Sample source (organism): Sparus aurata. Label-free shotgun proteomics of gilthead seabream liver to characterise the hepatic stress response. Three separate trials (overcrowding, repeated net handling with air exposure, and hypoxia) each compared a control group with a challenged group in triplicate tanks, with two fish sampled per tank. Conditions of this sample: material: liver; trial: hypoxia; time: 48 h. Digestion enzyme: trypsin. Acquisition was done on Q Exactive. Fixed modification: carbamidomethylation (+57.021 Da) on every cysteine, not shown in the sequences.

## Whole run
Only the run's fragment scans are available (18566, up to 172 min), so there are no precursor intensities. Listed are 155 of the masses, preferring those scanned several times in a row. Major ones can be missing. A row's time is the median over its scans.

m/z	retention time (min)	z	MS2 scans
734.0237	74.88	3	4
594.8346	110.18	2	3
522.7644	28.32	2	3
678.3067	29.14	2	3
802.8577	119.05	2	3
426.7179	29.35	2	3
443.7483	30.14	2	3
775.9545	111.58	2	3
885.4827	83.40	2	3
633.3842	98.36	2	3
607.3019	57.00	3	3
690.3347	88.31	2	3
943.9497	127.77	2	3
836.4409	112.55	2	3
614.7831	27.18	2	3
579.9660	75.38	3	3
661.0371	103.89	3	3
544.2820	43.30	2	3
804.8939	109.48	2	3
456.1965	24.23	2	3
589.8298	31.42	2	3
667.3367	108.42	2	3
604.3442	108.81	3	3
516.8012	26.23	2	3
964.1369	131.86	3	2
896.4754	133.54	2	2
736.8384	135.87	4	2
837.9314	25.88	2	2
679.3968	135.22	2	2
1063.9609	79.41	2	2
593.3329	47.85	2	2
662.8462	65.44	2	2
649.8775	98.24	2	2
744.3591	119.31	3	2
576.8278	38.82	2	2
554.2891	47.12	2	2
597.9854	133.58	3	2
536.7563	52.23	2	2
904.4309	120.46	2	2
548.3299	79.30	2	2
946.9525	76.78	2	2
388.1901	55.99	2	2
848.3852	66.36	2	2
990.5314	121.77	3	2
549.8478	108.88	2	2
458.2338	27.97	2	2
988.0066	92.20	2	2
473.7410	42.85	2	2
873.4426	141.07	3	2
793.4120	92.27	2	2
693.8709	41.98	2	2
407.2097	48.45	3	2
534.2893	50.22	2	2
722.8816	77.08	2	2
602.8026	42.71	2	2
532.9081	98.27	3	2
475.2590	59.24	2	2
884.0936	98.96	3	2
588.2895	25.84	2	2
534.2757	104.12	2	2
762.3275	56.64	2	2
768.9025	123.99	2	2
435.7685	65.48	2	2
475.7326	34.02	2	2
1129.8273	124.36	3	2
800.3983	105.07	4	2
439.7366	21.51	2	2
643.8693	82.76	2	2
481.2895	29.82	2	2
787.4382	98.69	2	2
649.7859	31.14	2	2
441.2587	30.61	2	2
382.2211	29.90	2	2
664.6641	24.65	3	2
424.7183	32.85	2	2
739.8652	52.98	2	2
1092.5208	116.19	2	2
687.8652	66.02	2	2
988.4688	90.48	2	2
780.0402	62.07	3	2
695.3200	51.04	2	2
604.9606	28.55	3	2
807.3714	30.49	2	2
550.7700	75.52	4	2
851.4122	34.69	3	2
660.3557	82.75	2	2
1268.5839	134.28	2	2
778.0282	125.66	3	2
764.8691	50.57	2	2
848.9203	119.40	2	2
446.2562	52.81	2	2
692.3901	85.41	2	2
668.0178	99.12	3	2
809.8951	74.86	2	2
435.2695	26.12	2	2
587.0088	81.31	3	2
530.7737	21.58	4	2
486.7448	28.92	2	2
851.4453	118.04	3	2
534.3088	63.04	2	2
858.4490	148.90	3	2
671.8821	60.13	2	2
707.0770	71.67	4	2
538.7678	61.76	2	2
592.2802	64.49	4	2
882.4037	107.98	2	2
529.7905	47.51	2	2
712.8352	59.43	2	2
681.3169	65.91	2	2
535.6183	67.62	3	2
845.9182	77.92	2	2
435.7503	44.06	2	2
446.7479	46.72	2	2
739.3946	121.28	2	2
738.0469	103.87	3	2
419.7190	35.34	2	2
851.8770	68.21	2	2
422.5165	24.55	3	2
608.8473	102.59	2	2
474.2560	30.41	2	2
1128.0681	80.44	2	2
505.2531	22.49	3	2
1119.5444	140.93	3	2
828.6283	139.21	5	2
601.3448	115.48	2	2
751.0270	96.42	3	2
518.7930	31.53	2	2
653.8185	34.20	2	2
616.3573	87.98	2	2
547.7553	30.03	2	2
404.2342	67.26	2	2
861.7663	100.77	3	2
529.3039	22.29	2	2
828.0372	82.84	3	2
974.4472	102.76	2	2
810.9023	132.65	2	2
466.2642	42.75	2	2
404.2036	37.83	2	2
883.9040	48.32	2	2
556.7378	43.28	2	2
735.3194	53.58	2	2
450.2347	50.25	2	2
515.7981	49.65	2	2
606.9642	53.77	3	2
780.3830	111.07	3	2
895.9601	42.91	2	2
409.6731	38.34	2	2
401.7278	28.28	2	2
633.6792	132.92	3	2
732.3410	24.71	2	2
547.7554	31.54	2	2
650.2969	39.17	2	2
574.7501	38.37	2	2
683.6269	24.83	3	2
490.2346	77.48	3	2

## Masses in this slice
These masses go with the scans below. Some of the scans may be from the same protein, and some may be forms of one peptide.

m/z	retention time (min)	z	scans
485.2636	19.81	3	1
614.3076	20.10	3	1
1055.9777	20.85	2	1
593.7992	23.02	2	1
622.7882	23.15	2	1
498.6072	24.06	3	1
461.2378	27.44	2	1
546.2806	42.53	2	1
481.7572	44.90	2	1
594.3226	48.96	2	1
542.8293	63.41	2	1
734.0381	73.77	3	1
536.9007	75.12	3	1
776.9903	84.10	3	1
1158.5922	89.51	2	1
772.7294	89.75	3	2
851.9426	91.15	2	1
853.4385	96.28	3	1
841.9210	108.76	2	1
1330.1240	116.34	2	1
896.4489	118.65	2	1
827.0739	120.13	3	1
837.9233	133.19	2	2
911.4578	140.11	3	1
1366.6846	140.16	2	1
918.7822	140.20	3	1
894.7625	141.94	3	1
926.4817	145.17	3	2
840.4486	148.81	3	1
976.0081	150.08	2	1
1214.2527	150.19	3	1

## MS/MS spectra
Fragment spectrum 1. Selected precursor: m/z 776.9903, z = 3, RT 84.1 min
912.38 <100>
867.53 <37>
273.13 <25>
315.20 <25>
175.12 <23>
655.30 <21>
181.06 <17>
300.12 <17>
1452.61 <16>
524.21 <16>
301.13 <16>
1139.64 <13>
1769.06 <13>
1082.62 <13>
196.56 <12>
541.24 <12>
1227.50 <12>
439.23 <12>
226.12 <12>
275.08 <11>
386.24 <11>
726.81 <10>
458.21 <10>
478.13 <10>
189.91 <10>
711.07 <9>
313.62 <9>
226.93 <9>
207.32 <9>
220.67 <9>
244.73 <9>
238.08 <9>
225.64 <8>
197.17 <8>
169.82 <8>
Marked peaks:
m/z 175.12: y1
m/z 439.23: y3
m/z 655.30: y5
m/z 912.38: y7
m/z 1227.50: y10
m/z 1452.61: y13
m/z 726.81: y13(2+)
m/z 301.13: b2
m/z 273.13: a2
m/z 226.12: int(PGA)
m/z 541.24: int(PGASNN)
Leading candidate: NWDAGFGEPGASNNPCSETYR, probable

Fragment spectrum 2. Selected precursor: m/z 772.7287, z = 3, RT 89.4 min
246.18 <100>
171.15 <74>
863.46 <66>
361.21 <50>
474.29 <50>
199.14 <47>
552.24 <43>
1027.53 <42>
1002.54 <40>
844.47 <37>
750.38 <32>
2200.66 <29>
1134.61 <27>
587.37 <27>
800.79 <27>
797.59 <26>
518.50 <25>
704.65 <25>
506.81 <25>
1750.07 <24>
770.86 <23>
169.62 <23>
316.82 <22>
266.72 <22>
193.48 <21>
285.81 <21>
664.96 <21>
Marked peaks:
m/z 246.18: y2
m/z 361.21: y3
m/z 474.29: y4
m/z 587.37: y5
m/z 844.47: y7
m/z 1002.54: y9
m/z 199.14: b2
m/z 750.38: b7
m/z 863.46: b8
m/z 171.15: a2
Leading candidate: VVLGEHDLYSNSGTEQIIDVK, probable

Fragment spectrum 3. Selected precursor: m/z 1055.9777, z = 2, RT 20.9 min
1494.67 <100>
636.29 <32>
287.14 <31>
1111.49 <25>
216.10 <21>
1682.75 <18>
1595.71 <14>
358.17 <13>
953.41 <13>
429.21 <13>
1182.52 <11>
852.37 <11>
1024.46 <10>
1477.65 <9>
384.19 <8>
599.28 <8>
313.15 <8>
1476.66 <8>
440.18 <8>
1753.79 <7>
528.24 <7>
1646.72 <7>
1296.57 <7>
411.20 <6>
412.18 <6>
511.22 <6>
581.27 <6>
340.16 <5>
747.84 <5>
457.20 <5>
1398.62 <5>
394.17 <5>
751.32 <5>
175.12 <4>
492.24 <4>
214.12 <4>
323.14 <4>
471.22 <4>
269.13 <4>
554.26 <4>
Marked peaks:
m/z 175.12: y1
m/z 492.24: y4
m/z 636.29: y6
m/z 751.32: y7
m/z 852.37: y8
m/z 953.41: y9
m/z 1024.46: y10
m/z 1111.49: y11
m/z 1182.52: y12
m/z 1296.57: y13
m/z 1494.67: y15
m/z 747.84: y15(2+)
m/z 1595.71: y16
m/z 1682.75: y17
m/z 1753.79: y18
m/z 216.10: b2
m/z 287.14: b3
m/z 358.17: b4
m/z 429.21: b5
m/z 1476.66: y15-18
m/z 1477.65: y15-17
m/z 269.13: b3-18
m/z 340.16: b4-18
m/z 411.20: b5-18
m/z 412.18: b5-17
m/z 599.28: b7-18
m/z 214.12: int(AAA)
m/z 313.15: int(PTN)
m/z 384.19: int(PTNA)
m/z 471.22: int(PTNAS)
Leading candidate: SQAAASTPTNASATTDGSSTER, confident

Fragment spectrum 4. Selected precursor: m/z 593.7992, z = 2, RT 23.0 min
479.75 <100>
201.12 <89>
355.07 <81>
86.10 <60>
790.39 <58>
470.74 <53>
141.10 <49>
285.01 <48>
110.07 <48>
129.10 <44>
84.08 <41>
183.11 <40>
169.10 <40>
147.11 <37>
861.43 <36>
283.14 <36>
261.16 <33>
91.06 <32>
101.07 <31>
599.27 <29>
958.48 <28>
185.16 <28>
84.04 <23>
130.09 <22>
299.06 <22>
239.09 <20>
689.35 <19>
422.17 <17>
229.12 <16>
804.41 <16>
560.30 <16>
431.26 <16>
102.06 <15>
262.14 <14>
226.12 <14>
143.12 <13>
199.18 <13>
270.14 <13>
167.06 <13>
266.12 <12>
Marked peaks:
m/z 147.11: y1
m/z 261.16: y2
m/z 431.26: y4
m/z 560.30: y5
m/z 689.35: y6
m/z 790.39: y7
m/z 861.43: y8
m/z 958.48: y9
m/z 479.75: y9(2+)
m/z 229.12: b2
m/z 129.10: y1-18
m/z 130.09: y1-17
m/z 470.74: y9-18(2+)
m/z 102.06: a1
m/z 201.12: a2
m/z 141.10: int(PA-28)
m/z 169.10: int(PA)
m/z 270.14: int(PAT)
m/z 599.27: int(PATEEA)
m/z 84.04: imm. E-18
m/z 84.08: imm. K-17
Leading candidate: EVPATEEAVNK, confident

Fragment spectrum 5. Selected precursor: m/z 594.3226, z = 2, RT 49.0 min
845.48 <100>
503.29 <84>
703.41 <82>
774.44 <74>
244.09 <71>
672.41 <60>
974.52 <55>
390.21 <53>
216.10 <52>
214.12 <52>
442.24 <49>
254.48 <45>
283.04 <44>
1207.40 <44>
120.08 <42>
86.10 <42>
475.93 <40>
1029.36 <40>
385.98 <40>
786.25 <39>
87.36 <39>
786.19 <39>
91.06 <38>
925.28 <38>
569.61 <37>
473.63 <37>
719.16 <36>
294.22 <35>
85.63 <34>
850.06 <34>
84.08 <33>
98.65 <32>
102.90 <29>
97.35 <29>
Marked peaks:
m/z 390.21: y3
m/z 503.29: y4
m/z 703.41: y6
m/z 774.44: y7
m/z 845.48: y8
m/z 974.52: y9
m/z 214.12: b2
m/z 86.10: imm. L/I
Leading candidate: VNEAASLISQR, confident

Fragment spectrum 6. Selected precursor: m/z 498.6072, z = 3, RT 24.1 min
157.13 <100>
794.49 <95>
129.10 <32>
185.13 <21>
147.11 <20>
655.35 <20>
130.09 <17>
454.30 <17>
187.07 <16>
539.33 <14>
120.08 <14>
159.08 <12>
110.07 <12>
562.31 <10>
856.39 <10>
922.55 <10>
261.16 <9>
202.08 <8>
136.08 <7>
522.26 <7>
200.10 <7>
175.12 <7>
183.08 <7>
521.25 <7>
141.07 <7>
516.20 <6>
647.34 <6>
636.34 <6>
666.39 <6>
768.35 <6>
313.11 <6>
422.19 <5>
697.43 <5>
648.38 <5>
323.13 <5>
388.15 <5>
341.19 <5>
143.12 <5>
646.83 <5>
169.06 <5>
Marked peaks:
m/z 147.11: y1
m/z 454.30: y4
m/z 697.43: y6
m/z 794.49: y7
m/z 922.55: y8
m/z 562.31: y10(2+)
m/z 655.35: y12(2+)
m/z 185.13: b2
m/z 129.10: y1-18
m/z 130.09: y1-17
m/z 646.83: y12-17(2+)
m/z 157.13: a2
m/z 159.08: int(GE-28)
m/z 169.06: int(GE-18)
m/z 187.07: int(GE)
m/z 202.08: int(SN)
m/z 341.19: int(PSR)
m/z 388.15: int(GESN)
m/z 648.38: int(PSRPPL)
m/z 647.34: y12-17(2+) 13C
Leading candidate: ALGESNQPSRPPLK, confident

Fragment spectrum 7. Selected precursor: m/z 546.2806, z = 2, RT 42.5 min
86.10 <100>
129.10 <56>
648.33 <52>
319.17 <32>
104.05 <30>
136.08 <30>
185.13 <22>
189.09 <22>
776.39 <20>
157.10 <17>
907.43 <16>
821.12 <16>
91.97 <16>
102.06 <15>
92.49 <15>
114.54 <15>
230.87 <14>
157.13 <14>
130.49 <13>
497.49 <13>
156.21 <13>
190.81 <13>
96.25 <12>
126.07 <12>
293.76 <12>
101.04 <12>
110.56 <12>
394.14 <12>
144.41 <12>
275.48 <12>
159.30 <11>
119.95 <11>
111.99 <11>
Marked peaks:
m/z 319.17: y3
m/z 648.33: y6
m/z 776.39: y7
m/z 907.43: y8
m/z 185.13: b2
m/z 157.13: a2
m/z 86.10: imm. L/I
m/z 104.05: imm. M
Leading candidate: IAMQTLDSGR, probable

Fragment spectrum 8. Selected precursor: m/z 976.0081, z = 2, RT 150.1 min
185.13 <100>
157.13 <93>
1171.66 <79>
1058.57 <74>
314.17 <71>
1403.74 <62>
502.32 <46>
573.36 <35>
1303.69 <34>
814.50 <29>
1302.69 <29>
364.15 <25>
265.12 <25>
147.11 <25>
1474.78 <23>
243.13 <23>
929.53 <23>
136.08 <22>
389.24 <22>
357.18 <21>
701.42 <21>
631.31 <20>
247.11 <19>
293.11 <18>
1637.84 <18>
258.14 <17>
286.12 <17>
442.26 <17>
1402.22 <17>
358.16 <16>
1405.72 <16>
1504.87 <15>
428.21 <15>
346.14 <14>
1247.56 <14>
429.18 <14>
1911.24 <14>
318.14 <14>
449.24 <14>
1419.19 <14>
Marked peaks:
m/z 147.11: y1
m/z 389.24: y3
m/z 502.32: y4
m/z 573.36: y5
m/z 701.42: y6
m/z 814.50: y7
m/z 929.53: y8
m/z 1058.57: y9
m/z 1171.66: y10
m/z 1302.69: y11
m/z 1403.74: y12
m/z 1474.78: y13
m/z 1637.84: y14
m/z 185.13: b2
m/z 314.17: b3
m/z 258.14: y2-18
m/z 631.31: b6-18
m/z 157.13: a2
m/z 243.13: int(IE)
m/z 265.12: int(EY-28)
m/z 293.11: int(EY)
m/z 346.14: int(EYA-18)
m/z 357.18: int(DLQ)
m/z 358.16: int(IED)
m/z 364.15: int(EYA)
m/z 428.21: int(DLQA)
m/z 136.08: imm. Y
m/z 1303.69: y11 13C
Leading candidate: AIEYATMIEDLQALLEK, confident

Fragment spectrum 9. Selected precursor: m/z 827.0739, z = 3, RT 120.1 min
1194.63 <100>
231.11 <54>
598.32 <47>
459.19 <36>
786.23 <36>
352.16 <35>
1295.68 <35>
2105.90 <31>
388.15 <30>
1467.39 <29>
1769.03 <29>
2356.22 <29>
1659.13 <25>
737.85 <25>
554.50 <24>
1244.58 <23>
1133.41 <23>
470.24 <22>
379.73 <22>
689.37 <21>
Marked peaks:
m/z 470.24: y4
m/z 1194.63: y10
m/z 1295.68: y11
m/z 388.15: b3-17
m/z 459.19: b4-17
Leading candidate: QFEAVYGNQFTPCQLLLDHAK, possible

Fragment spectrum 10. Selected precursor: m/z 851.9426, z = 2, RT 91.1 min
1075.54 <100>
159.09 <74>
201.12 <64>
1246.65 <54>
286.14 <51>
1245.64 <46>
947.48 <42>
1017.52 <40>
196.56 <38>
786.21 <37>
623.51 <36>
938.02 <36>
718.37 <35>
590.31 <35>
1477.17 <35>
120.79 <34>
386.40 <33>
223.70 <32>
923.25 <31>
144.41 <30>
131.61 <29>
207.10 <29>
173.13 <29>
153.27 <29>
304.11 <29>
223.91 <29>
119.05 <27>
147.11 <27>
Marked peaks:
m/z 147.11: y1
m/z 590.31: y5
m/z 718.37: y6
m/z 947.48: y8
m/z 1075.54: y10
m/z 1245.64: y12
m/z 201.12: b2
m/z 173.13: a2
m/z 159.09: imm. W
m/z 1246.65: y12 13C
Leading candidate: SLAWGLGATQQDQLSK, probable

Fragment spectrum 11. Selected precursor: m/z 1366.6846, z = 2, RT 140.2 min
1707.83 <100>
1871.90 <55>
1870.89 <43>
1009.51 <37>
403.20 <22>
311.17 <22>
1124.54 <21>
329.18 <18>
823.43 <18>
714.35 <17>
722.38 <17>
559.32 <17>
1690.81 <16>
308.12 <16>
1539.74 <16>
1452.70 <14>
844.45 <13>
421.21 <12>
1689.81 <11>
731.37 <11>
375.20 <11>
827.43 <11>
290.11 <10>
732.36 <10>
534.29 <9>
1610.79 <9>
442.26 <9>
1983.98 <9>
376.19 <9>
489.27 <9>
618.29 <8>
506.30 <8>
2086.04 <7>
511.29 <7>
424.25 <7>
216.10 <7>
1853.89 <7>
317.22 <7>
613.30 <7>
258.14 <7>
Marked peaks:
m/z 317.22: y3
m/z 559.32: y5
m/z 722.38: y6
m/z 823.43: y7
m/z 1009.51: y8
m/z 1124.54: y9
m/z 1452.70: y13
m/z 1539.74: y14
m/z 1610.79: y15
m/z 1707.83: y16
m/z 1870.89: y17
m/z 1983.98: y18
m/z 308.12: b3
m/z 421.21: b4
m/z 534.29: b5
m/z 1689.81: y16-18
m/z 1690.81: y16-17
m/z 290.11: b3-18
m/z 403.20: b4-18
m/z 731.37: b7-18
m/z 844.45: b8-18
m/z 506.30: a5
m/z 216.10: int(NT)
m/z 258.14: int(GSI)
m/z 311.17: int(INT-18)
m/z 329.18: int(INT)
m/z 1871.90: y17 13C
Leading candidate: YGSIINTIYPASGGTIDWTYNQGIK, confident

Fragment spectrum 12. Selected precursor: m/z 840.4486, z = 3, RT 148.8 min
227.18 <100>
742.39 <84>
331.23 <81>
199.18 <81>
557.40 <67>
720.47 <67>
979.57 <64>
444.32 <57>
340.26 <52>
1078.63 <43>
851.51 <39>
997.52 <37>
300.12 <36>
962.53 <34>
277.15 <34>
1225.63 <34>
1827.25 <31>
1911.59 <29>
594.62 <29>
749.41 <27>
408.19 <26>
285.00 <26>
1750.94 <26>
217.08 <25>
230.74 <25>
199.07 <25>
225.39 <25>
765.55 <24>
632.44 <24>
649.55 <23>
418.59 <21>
Marked peaks:
m/z 331.23: y3
m/z 444.32: y4
m/z 557.40: y5
m/z 720.47: y6
m/z 851.51: y7
m/z 979.57: y8
m/z 1078.63: y9
m/z 227.18: b2
m/z 340.26: b3
m/z 997.52: b10
m/z 1225.63: b12
m/z 962.53: y8-17
m/z 749.41: b8-18
m/z 199.18: a2
m/z 199.07: int(ES-18)
m/z 217.08: int(ES)
m/z 277.15: int(YL)
m/z 300.12: int(PDS)
m/z 408.19: int(MYL)
Leading candidate: LILAGPDSTEVESEVQMYLLALK, confident

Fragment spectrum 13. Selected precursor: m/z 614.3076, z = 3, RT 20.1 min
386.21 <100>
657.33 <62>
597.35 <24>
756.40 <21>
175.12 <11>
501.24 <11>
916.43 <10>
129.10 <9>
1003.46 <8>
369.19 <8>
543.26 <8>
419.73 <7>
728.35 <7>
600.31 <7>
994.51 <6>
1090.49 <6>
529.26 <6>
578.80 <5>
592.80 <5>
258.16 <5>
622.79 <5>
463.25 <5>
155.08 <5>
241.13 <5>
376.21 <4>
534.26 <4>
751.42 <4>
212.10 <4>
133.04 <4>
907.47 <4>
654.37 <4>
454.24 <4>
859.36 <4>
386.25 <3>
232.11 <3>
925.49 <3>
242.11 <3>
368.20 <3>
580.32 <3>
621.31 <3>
Marked peaks:
m/z 175.12: y1
m/z 386.21: y3
m/z 501.24: y4
m/z 600.31: y5
m/z 657.33: y6
m/z 756.40: y7
m/z 916.43: y8
m/z 1003.46: y9
m/z 1090.49: y10
m/z 622.79: y12(2+)
m/z 258.16: b2
m/z 386.25: b3
m/z 597.35: b5
m/z 751.42: b7
m/z 376.21: b7(2+)
m/z 419.73: b8(2+)
m/z 925.49: b9
m/z 463.25: b9(2+)
m/z 543.26: b10(2+)
m/z 592.80: b11(2+)
m/z 621.31: b12(2+)
m/z 728.35: b14(2+)
m/z 368.20: y3-18
m/z 369.19: y3-17
m/z 241.13: b2-17
m/z 580.32: b5-17
m/z 907.47: b9-18
m/z 454.24: b9-18(2+)
m/z 534.26: b10-18(2+)
m/z 155.08: int(PG)
m/z 212.10: int(PN)
m/z 242.11: int(PGS)
m/z 133.04: imm. C(cam)
Leading candidate: TRKPNPGSSCVGVDPNR, confident

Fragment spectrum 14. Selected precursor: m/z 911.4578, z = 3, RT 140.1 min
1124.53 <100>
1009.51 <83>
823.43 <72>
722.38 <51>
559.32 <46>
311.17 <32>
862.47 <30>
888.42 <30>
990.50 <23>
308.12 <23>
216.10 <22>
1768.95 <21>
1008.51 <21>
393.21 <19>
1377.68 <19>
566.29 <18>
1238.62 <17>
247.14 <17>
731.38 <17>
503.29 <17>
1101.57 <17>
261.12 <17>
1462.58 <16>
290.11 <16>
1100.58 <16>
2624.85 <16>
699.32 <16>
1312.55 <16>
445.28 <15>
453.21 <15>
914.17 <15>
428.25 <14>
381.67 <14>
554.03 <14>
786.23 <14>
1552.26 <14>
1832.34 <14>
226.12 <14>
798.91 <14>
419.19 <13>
Same neutral mass as scan 11, in a different charge state and at about the same time. Shared peaks include scan 11's b3, y5, y6, y7, y8 and y9.
Marked peaks:
m/z 445.28: y4
m/z 559.32: y5
m/z 722.38: y6
m/z 823.43: y7
m/z 1009.51: y8
m/z 1124.53: y9
m/z 308.12: b3
m/z 862.47: b8
m/z 428.25: y4-17
m/z 290.11: b3-18
m/z 731.38: b7-18
m/z 216.10: int(NT)
m/z 261.12: int(YP)
m/z 419.19: int(YPAS)
Leading candidate: YGSIINTIYPASGGTIDWTYNQGIK, probable

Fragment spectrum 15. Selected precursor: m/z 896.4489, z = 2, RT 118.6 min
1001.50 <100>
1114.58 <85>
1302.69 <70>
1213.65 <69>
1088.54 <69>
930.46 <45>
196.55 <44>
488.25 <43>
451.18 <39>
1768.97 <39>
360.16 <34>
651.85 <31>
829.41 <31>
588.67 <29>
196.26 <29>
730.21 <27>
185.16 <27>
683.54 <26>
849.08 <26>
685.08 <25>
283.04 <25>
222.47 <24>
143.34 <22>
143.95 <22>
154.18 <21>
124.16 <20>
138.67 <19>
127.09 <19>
Marked peaks:
m/z 488.25: y4
m/z 829.41: y7
m/z 930.46: y8
m/z 1001.50: y9
m/z 1114.58: y10
m/z 1213.65: y11
Leading candidate: ESDFVVLATNLNPESR with an M+1 precursor, probable

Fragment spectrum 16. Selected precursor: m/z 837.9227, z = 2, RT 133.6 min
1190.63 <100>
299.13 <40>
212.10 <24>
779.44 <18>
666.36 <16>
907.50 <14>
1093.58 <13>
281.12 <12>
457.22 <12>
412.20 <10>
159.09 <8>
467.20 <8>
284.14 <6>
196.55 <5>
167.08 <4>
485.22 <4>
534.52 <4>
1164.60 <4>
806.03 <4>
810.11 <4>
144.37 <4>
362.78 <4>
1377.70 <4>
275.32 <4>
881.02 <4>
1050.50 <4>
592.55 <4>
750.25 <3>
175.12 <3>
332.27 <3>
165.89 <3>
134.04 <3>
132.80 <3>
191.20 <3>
Marked peaks:
m/z 175.12: y1
m/z 666.36: y5
m/z 779.44: y6
m/z 907.50: y7
m/z 1093.58: y8
m/z 1190.63: y9
m/z 212.10: b2
m/z 299.13: b3
m/z 485.22: b4
m/z 281.12: b3-18
m/z 467.20: b4-18
m/z 457.22: a4
m/z 284.14: int(WP)
m/z 412.20: int(PWQ)
m/z 159.09: imm. W
Leading candidate: PNSWPWQISLQYR, confident

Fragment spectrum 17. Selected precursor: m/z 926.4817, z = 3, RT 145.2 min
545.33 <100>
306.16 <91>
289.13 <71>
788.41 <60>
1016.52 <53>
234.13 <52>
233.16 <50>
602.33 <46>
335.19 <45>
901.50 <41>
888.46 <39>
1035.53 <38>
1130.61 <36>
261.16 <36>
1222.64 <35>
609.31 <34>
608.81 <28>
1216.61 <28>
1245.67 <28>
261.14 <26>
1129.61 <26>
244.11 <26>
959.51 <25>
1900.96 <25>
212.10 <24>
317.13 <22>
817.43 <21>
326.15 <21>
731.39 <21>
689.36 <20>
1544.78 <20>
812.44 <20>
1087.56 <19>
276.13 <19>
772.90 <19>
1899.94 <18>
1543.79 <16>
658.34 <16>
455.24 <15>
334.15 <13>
Marked peaks:
m/z 335.19: y3
m/z 545.33: y5
m/z 731.39: y7
m/z 788.41: y8
m/z 901.50: y9
m/z 1016.52: y10
m/z 1129.61: y11
m/z 1222.64: y23(2+)
m/z 334.15: b2
m/z 306.16: a2
m/z 212.10: int(PGG)
m/z 455.24: int(PGGSR)
m/z 1130.61: y11 13C
Leading candidate: WFPGGSRPFIFQEVIDLGGEPITSK, probable

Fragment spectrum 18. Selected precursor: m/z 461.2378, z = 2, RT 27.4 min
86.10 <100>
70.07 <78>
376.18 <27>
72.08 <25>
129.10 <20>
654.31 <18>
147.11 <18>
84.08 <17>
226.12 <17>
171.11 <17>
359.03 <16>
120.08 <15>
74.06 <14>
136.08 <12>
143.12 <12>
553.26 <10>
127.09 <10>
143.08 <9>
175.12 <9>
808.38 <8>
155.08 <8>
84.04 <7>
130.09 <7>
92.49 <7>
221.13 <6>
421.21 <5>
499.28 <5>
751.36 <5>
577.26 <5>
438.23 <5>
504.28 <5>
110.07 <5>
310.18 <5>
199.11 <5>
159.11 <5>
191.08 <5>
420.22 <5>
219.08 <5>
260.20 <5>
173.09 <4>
Marked peaks:
m/z 147.11: y1
m/z 310.18: y2
m/z 438.23: y3
m/z 553.26: y4
m/z 654.31: y5
m/z 751.36: y6
m/z 376.18: y6(2+)
m/z 808.38: y7
m/z 171.11: b2
m/z 129.10: y1-18
m/z 130.09: y1-17
m/z 420.22: y3-18
m/z 421.21: y3-17
m/z 143.12: a2
m/z 127.09: int(GP-28)
m/z 155.08: int(GP)
m/z 199.11: int(PT)
m/z 70.07: imm. P
m/z 74.06: imm. T
m/z 84.04: imm. Q-17
m/z 84.08: imm. K-17
m/z 86.10: imm. L/I
m/z 136.08: imm. Y
Leading candidate: LGPTDQYK, confident

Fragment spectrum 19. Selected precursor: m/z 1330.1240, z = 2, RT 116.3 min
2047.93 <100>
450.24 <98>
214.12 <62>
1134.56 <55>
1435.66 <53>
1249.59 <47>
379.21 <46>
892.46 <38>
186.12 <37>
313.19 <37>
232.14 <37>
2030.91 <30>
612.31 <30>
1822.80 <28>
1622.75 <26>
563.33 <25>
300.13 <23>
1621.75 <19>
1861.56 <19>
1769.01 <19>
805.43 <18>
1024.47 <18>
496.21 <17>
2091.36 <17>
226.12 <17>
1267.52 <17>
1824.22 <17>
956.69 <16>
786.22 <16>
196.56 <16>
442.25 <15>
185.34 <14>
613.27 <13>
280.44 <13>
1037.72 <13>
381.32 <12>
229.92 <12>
Marked peaks:
m/z 232.14: y2
m/z 379.21: y3
m/z 450.24: y4
m/z 563.33: y5
m/z 805.43: y7
m/z 892.46: y8
m/z 1134.56: y10
m/z 1249.59: y11
m/z 1435.66: y12
m/z 1621.75: y13
m/z 2047.93: y17
m/z 1024.47: y17(2+)
m/z 214.12: b2
m/z 313.19: b3
m/z 612.31: b6
m/z 2030.91: y17-17
m/z 186.12: a2
m/z 226.12: int(QP)
m/z 300.13: int(NGQ)
m/z 613.27: int(PQSNW)
m/z 1622.75: y13 13C
Leading candidate: NVVNGQPQSNWWDNQSNQIAFGR, confident

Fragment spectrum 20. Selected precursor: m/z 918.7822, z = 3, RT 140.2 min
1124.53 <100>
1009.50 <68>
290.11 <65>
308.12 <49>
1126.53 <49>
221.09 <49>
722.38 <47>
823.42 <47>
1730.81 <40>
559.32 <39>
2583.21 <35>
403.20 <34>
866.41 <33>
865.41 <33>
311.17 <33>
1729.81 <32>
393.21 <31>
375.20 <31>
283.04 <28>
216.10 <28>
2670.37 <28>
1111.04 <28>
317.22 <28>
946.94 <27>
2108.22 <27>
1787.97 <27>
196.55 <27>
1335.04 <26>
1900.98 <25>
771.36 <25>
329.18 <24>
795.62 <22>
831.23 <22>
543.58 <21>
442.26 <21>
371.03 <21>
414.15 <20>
Marked peaks:
m/z 317.22: y3
m/z 559.32: y5
m/z 722.38: y6
m/z 823.42: y7
m/z 1009.50: y8
m/z 1729.81: y16
m/z 865.41: y16(2+)
m/z 946.94: y17(2+)
m/z 1111.04: y20(2+)
m/z 221.09: b2
m/z 308.12: b3
m/z 290.11: b3-18
m/z 403.20: b4-18
m/z 216.10: int(NT)
m/z 311.17: int(INT-18)
m/z 329.18: int(INT)
m/z 442.26: int(IINT)
m/z 1730.81: y16 13C
Leading candidate: YGSIINTIYPASGGTIDWTYNQGIK and a sodium ion in place of a proton (+21.982 Da), position not fixed by the fragments, possible

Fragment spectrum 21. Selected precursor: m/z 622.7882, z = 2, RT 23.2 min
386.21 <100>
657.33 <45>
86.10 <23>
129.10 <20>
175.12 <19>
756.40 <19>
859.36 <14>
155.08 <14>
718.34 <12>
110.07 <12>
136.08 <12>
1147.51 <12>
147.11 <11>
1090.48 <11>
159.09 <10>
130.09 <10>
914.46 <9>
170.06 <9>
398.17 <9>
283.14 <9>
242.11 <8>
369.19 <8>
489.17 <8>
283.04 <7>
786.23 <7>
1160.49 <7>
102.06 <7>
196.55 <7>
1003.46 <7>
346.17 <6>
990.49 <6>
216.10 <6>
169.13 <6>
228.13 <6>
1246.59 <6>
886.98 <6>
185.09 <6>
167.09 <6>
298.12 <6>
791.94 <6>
Compared with scan 13, the neutral mass is about 596.34 Da lighter. Recurring here: that scan's y1, y3, y6, y7 and y9. Shifted by that mass: that scan's b7 to 155.08 (b2 here).
Marked peaks:
m/z 175.12: y1
m/z 386.21: y3
m/z 657.33: y6
m/z 756.40: y7
m/z 1003.46: y9
m/z 1147.51: y11
m/z 155.08: b2
m/z 242.11: b3
m/z 489.17: b5
m/z 859.36: b9
m/z 369.19: y3-17
Leading candidate: PGSSCVGVDPNR, confident

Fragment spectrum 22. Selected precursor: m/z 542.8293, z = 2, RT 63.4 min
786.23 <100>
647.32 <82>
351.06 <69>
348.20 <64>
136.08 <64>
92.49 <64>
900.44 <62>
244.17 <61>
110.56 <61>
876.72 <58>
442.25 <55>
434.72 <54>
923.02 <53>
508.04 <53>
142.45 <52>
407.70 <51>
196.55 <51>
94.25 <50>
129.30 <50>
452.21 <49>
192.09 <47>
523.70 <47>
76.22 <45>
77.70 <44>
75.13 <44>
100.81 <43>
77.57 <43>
Marked peaks:
m/z 244.17: y2
m/z 442.25: b4
Leading candidate: WIAAKTGLPK, possible

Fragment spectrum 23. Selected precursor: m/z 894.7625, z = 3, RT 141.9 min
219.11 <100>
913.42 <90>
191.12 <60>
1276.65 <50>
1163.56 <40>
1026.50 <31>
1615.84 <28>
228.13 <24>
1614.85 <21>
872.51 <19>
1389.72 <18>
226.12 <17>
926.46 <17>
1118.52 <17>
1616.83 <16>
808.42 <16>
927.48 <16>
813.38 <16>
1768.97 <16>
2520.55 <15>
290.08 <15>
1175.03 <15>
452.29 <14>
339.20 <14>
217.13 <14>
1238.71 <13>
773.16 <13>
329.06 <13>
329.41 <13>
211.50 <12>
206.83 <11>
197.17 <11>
Marked peaks: nothing assigned
Leading candidate: unassigned

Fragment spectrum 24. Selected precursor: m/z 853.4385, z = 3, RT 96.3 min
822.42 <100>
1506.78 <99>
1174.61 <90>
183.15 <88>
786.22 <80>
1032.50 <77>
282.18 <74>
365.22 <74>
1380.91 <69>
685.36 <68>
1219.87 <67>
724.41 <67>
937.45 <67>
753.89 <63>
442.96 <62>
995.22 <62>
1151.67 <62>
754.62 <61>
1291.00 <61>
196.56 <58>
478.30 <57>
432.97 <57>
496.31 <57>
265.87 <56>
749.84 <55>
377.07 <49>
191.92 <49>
Marked peaks:
m/z 685.36: y7
m/z 822.42: y8
m/z 937.45: y9
m/z 1506.78: y14
m/z 753.89: y14(2+)
m/z 282.18: b3
m/z 496.31: b5
m/z 365.22: b4-18
m/z 478.30: b5-18
m/z 183.15: a2
Leading candidate: PLATLPQDESPPYLVDHGEGGPIR, probable

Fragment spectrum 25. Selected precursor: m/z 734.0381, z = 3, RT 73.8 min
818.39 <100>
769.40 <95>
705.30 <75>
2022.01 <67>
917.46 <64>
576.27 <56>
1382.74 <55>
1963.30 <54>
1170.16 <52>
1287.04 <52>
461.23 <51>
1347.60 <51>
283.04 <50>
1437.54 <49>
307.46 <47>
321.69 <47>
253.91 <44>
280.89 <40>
Marked peaks:
m/z 461.23: y4
m/z 576.27: y5
m/z 705.30: y6
m/z 818.39: y7
m/z 917.46: y8
m/z 769.40: b7
Leading candidate: KLDPDSIPSTTQVIEDDQAK, probable

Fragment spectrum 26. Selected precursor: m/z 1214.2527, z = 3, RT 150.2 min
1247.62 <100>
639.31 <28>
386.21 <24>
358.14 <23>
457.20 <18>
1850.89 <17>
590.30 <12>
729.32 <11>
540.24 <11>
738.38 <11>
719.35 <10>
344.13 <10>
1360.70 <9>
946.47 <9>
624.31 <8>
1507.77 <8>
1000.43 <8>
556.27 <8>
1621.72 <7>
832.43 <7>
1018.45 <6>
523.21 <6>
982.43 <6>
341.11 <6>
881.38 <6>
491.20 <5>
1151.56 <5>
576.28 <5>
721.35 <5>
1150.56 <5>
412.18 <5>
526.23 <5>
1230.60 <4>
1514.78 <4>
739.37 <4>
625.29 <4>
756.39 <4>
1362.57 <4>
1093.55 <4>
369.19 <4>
Marked peaks:
m/z 386.21: y3
m/z 590.30: y5
m/z 719.35: y6
m/z 832.43: y7
m/z 946.47: y8
m/z 1093.55: y9
m/z 1150.56: y10
m/z 1247.62: y11
m/z 624.31: y11(2+)
m/z 1360.70: y12
m/z 1507.77: y13
m/z 1850.89: y16
m/z 358.14: b3
m/z 457.20: b4
m/z 556.27: b5
m/z 756.39: b7
m/z 369.19: y3-17
m/z 1230.60: y11-17
m/z 341.11: b3-17
m/z 625.29: b6-18
m/z 738.38: b7-18
m/z 344.13: int(PMD)
m/z 491.20: int(PMDF)
m/z 1151.56: y10 13C
Leading candidate: DNQVVSIPAGGSLM[+15.9949]DSTTPMDFLPGFNLEGFPNR with an M+1 precursor, likely / DNQVVSIP[+15.9949]AGGSLMDSTTPMDFLPGFNLEGFPNR with an M+1 precursor, unlikely
Same sequence; the site is what is uncertain.

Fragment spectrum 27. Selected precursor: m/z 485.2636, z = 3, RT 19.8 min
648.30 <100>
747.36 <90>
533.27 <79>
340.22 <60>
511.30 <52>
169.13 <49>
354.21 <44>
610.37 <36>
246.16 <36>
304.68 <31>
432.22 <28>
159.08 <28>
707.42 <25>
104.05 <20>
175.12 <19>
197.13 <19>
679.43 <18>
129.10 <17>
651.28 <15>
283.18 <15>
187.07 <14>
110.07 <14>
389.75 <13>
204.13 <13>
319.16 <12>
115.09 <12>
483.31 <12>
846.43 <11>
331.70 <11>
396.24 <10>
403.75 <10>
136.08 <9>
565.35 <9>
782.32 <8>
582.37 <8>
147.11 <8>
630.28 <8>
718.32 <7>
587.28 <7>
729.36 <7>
Marked peaks:
m/z 175.12: y1
m/z 246.16: y2
m/z 432.22: y4
m/z 533.27: y5
m/z 648.30: y6
m/z 747.36: y7
m/z 846.43: y8
m/z 511.30: b4
m/z 304.68: b5(2+)
m/z 707.42: b6
m/z 354.21: b6(2+)
m/z 403.75: b7(2+)
m/z 630.28: y6-18
m/z 729.36: y7-18
m/z 483.31: a4
m/z 679.43: a6
m/z 159.08: int(TG)
m/z 169.13: int(PV-28)
m/z 187.07: int(GE)
m/z 197.13: int(PV)
Leading candidate: RKPEPVVDTGEAR, confident

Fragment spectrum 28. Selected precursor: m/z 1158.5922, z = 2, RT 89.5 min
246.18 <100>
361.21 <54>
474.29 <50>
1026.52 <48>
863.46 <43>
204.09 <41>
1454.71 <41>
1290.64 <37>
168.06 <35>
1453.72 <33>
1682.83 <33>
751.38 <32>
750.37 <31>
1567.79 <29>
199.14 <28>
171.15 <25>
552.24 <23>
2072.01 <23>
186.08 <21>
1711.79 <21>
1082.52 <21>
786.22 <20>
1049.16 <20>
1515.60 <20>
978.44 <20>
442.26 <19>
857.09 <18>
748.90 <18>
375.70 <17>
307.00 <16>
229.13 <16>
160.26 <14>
The same neutral mass as scan 2, in a different charge state and at about the same time. The peaks in common include scan 2's b2, b7, b8, y2, y3 and y4.
Marked peaks:
m/z 246.18: y2
m/z 361.21: y3
m/z 474.29: y4
m/z 1290.64: y12
m/z 1453.72: y13
m/z 199.14: b2
m/z 750.37: b7
m/z 863.46: b8
m/z 1026.52: b9
m/z 1711.79: b16-18
m/z 171.15: a2
m/z 1454.71: y13 13C
Leading candidate: VVLGEHDLYSNSGTEQIIDVK, probable

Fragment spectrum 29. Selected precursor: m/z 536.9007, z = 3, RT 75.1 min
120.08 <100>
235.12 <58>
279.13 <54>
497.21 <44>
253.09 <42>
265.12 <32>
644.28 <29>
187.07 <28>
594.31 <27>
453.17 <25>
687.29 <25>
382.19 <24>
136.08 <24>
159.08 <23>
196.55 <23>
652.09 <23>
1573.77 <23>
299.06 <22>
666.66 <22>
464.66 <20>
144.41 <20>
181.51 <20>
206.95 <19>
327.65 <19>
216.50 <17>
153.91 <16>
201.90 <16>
Marked peaks:
m/z 279.13: y2
m/z 187.07: b2
m/z 453.17: b4
m/z 687.29: b6
m/z 159.08: a2
m/z 382.19: int(PHF)
m/z 497.21: int(PFHD)
m/z 120.08: imm. F
m/z 136.08: imm. Y
Leading candidate: DAEHPHFPFHDPY, probable

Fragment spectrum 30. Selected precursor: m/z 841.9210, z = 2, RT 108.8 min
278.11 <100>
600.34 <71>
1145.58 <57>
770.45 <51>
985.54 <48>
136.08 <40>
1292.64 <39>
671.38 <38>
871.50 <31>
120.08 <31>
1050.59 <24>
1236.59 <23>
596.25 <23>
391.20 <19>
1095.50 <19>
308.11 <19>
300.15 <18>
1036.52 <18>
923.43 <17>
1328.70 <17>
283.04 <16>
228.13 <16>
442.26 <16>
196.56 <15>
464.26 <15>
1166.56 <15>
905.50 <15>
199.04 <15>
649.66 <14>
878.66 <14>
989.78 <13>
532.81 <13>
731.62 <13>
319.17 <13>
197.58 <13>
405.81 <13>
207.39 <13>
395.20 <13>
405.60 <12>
Marked peaks:
m/z 319.17: y3
m/z 600.34: y6
m/z 671.38: y7
m/z 770.45: y8
m/z 871.50: y9
m/z 985.54: y10
m/z 1145.58: y11
m/z 1292.64: y12
m/z 278.11: b2
m/z 391.20: b3
m/z 228.13: int(NI)
m/z 308.11: int(FC)
m/z 120.08: imm. F
m/z 136.08: imm. Y
Leading candidate: YNIFCNTVAPLAGSR, confident

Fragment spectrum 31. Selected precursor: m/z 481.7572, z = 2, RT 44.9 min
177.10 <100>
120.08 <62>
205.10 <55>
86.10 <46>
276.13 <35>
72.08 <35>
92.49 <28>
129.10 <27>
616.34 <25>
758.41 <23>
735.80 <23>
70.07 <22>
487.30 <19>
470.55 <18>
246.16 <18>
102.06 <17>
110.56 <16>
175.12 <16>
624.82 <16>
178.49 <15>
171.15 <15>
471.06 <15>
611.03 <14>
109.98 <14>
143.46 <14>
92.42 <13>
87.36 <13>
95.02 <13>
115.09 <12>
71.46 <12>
Marked peaks:
m/z 175.12: y1
m/z 246.16: y2
m/z 487.30: y4
m/z 616.34: y5
m/z 758.41: y7
m/z 205.10: b2
m/z 276.13: b3
m/z 177.10: a2
m/z 86.10: imm. L/I
m/z 102.06: imm. E
m/z 120.08: imm. F
Leading candidate: GFAAEQLAR, confident

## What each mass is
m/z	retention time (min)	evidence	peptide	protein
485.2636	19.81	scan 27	RKPEPVVDTGEAR	ARFGAP3
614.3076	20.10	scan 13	TRKPNPGSSCVGVDPNR	CPA1
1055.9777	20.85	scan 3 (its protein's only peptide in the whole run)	SQAAASTPTNASATTDGSSTER	GSK3B (rests on one peptide)
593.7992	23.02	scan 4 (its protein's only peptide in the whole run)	EVPATEEAVNK	EPB41L2 (rests on one peptide)
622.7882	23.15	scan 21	PGSSCVGVDPNR	CPA1
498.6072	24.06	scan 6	ALGESNQPSRPPLK	TMEM214
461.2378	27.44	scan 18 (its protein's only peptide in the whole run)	LGPTDQYK	NDUFA4 (rests on one peptide)
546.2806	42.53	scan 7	IAMQTLDSGR	ACADS
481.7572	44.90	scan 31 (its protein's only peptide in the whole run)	GFAAEQLAR	MAGT1 (rests on one peptide)
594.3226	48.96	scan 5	VNEAASLISQR	DBNL
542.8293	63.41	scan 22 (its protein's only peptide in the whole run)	WIAAKTGLPK (uncertain)	plaua, if the peptide is right (rests on one peptide)
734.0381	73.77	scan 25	KLDPDSIPSTTQVIEDDQAK	SEC24D
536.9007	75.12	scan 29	DAEHPHFPFHDPY	akr1a1a
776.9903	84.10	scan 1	NWDAGFGEPGASNNPCSETYR	CPA1
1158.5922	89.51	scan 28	VVLGEHDLYSNSGTEQIIDVK	CELA1
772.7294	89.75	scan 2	VVLGEHDLYSNSGTEQIIDVK	CELA1
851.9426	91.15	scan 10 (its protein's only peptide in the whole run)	SLAWGLGATQQDQLSK	Solute carrier family 3 member 2a (A0A671YZB7) (rests on one peptide)
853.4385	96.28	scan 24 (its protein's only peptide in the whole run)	PLATLPQDESPPYLVDHGEGGPIR	sec24c (rests on one peptide)
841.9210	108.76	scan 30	YNIFCNTVAPLAGSR	HSD17B4
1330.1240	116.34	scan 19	NVVNGQPQSNWWDNQSNQIAFGR	Alpha-amylase (A0A671YDE8)
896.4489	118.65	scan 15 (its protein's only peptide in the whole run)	ESDFVVLATNLNPESR with an M+1 precursor	Zgc:136493 (A0A671TRR3) (rests on one peptide)
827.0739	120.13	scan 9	QFEAVYGNQFTPCQLLLDHAK (uncertain)	HADHA, if the peptide is right
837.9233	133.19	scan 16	PNSWPWQISLQYR	CELA1
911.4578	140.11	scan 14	YGSIINTIYPASGGTIDWTYNQGIK	CPA1
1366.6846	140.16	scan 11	YGSIINTIYPASGGTIDWTYNQGIK	CPA1
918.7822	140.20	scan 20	YGSIINTIYPASGGTIDWTYNQGIK, carrying a sodium ion in place of a proton (+21.982 Da) at an undetermined site (only a guess)	CPA1, if the peptide is right
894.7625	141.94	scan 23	not assigned	-
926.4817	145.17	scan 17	WFPGGSRPFIFQEVIDLGGEPITSK	Alpha-amylase (A0A671YDE8)
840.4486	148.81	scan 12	LILAGPDSTEVESEVQMYLLALK	MTTP
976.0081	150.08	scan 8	AIEYATMIEDLQALLEK	CPA1
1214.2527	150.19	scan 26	DNQVVSIPAGGSLM[+15.9949]DSTTPMDFLPGFNLEGFPNR with an M+1 precursor (site uncertain)	AASS

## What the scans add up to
- Scans 1, 8, 11, 13, 14 and 21: 5 peptides of Carboxypeptidase A1 (CPA1, A0A671V097). These scans cover residues 95-111, 252-289 and 363-387 of its 432 residues. Scan 20 may belong here too.
- Scans 2, 16 and 28: 2 peptides of pancreatic elastase (CELA1, A0A671UE78). These scans cover residues 40-52 and 86-106 of its 268 residues.
- Scans 17 and 19: 2 peptides of Alpha-amylase (LOC115571918, A0A671YDE8). These scans cover residues 258-282 and 437-459 of its 534 residues.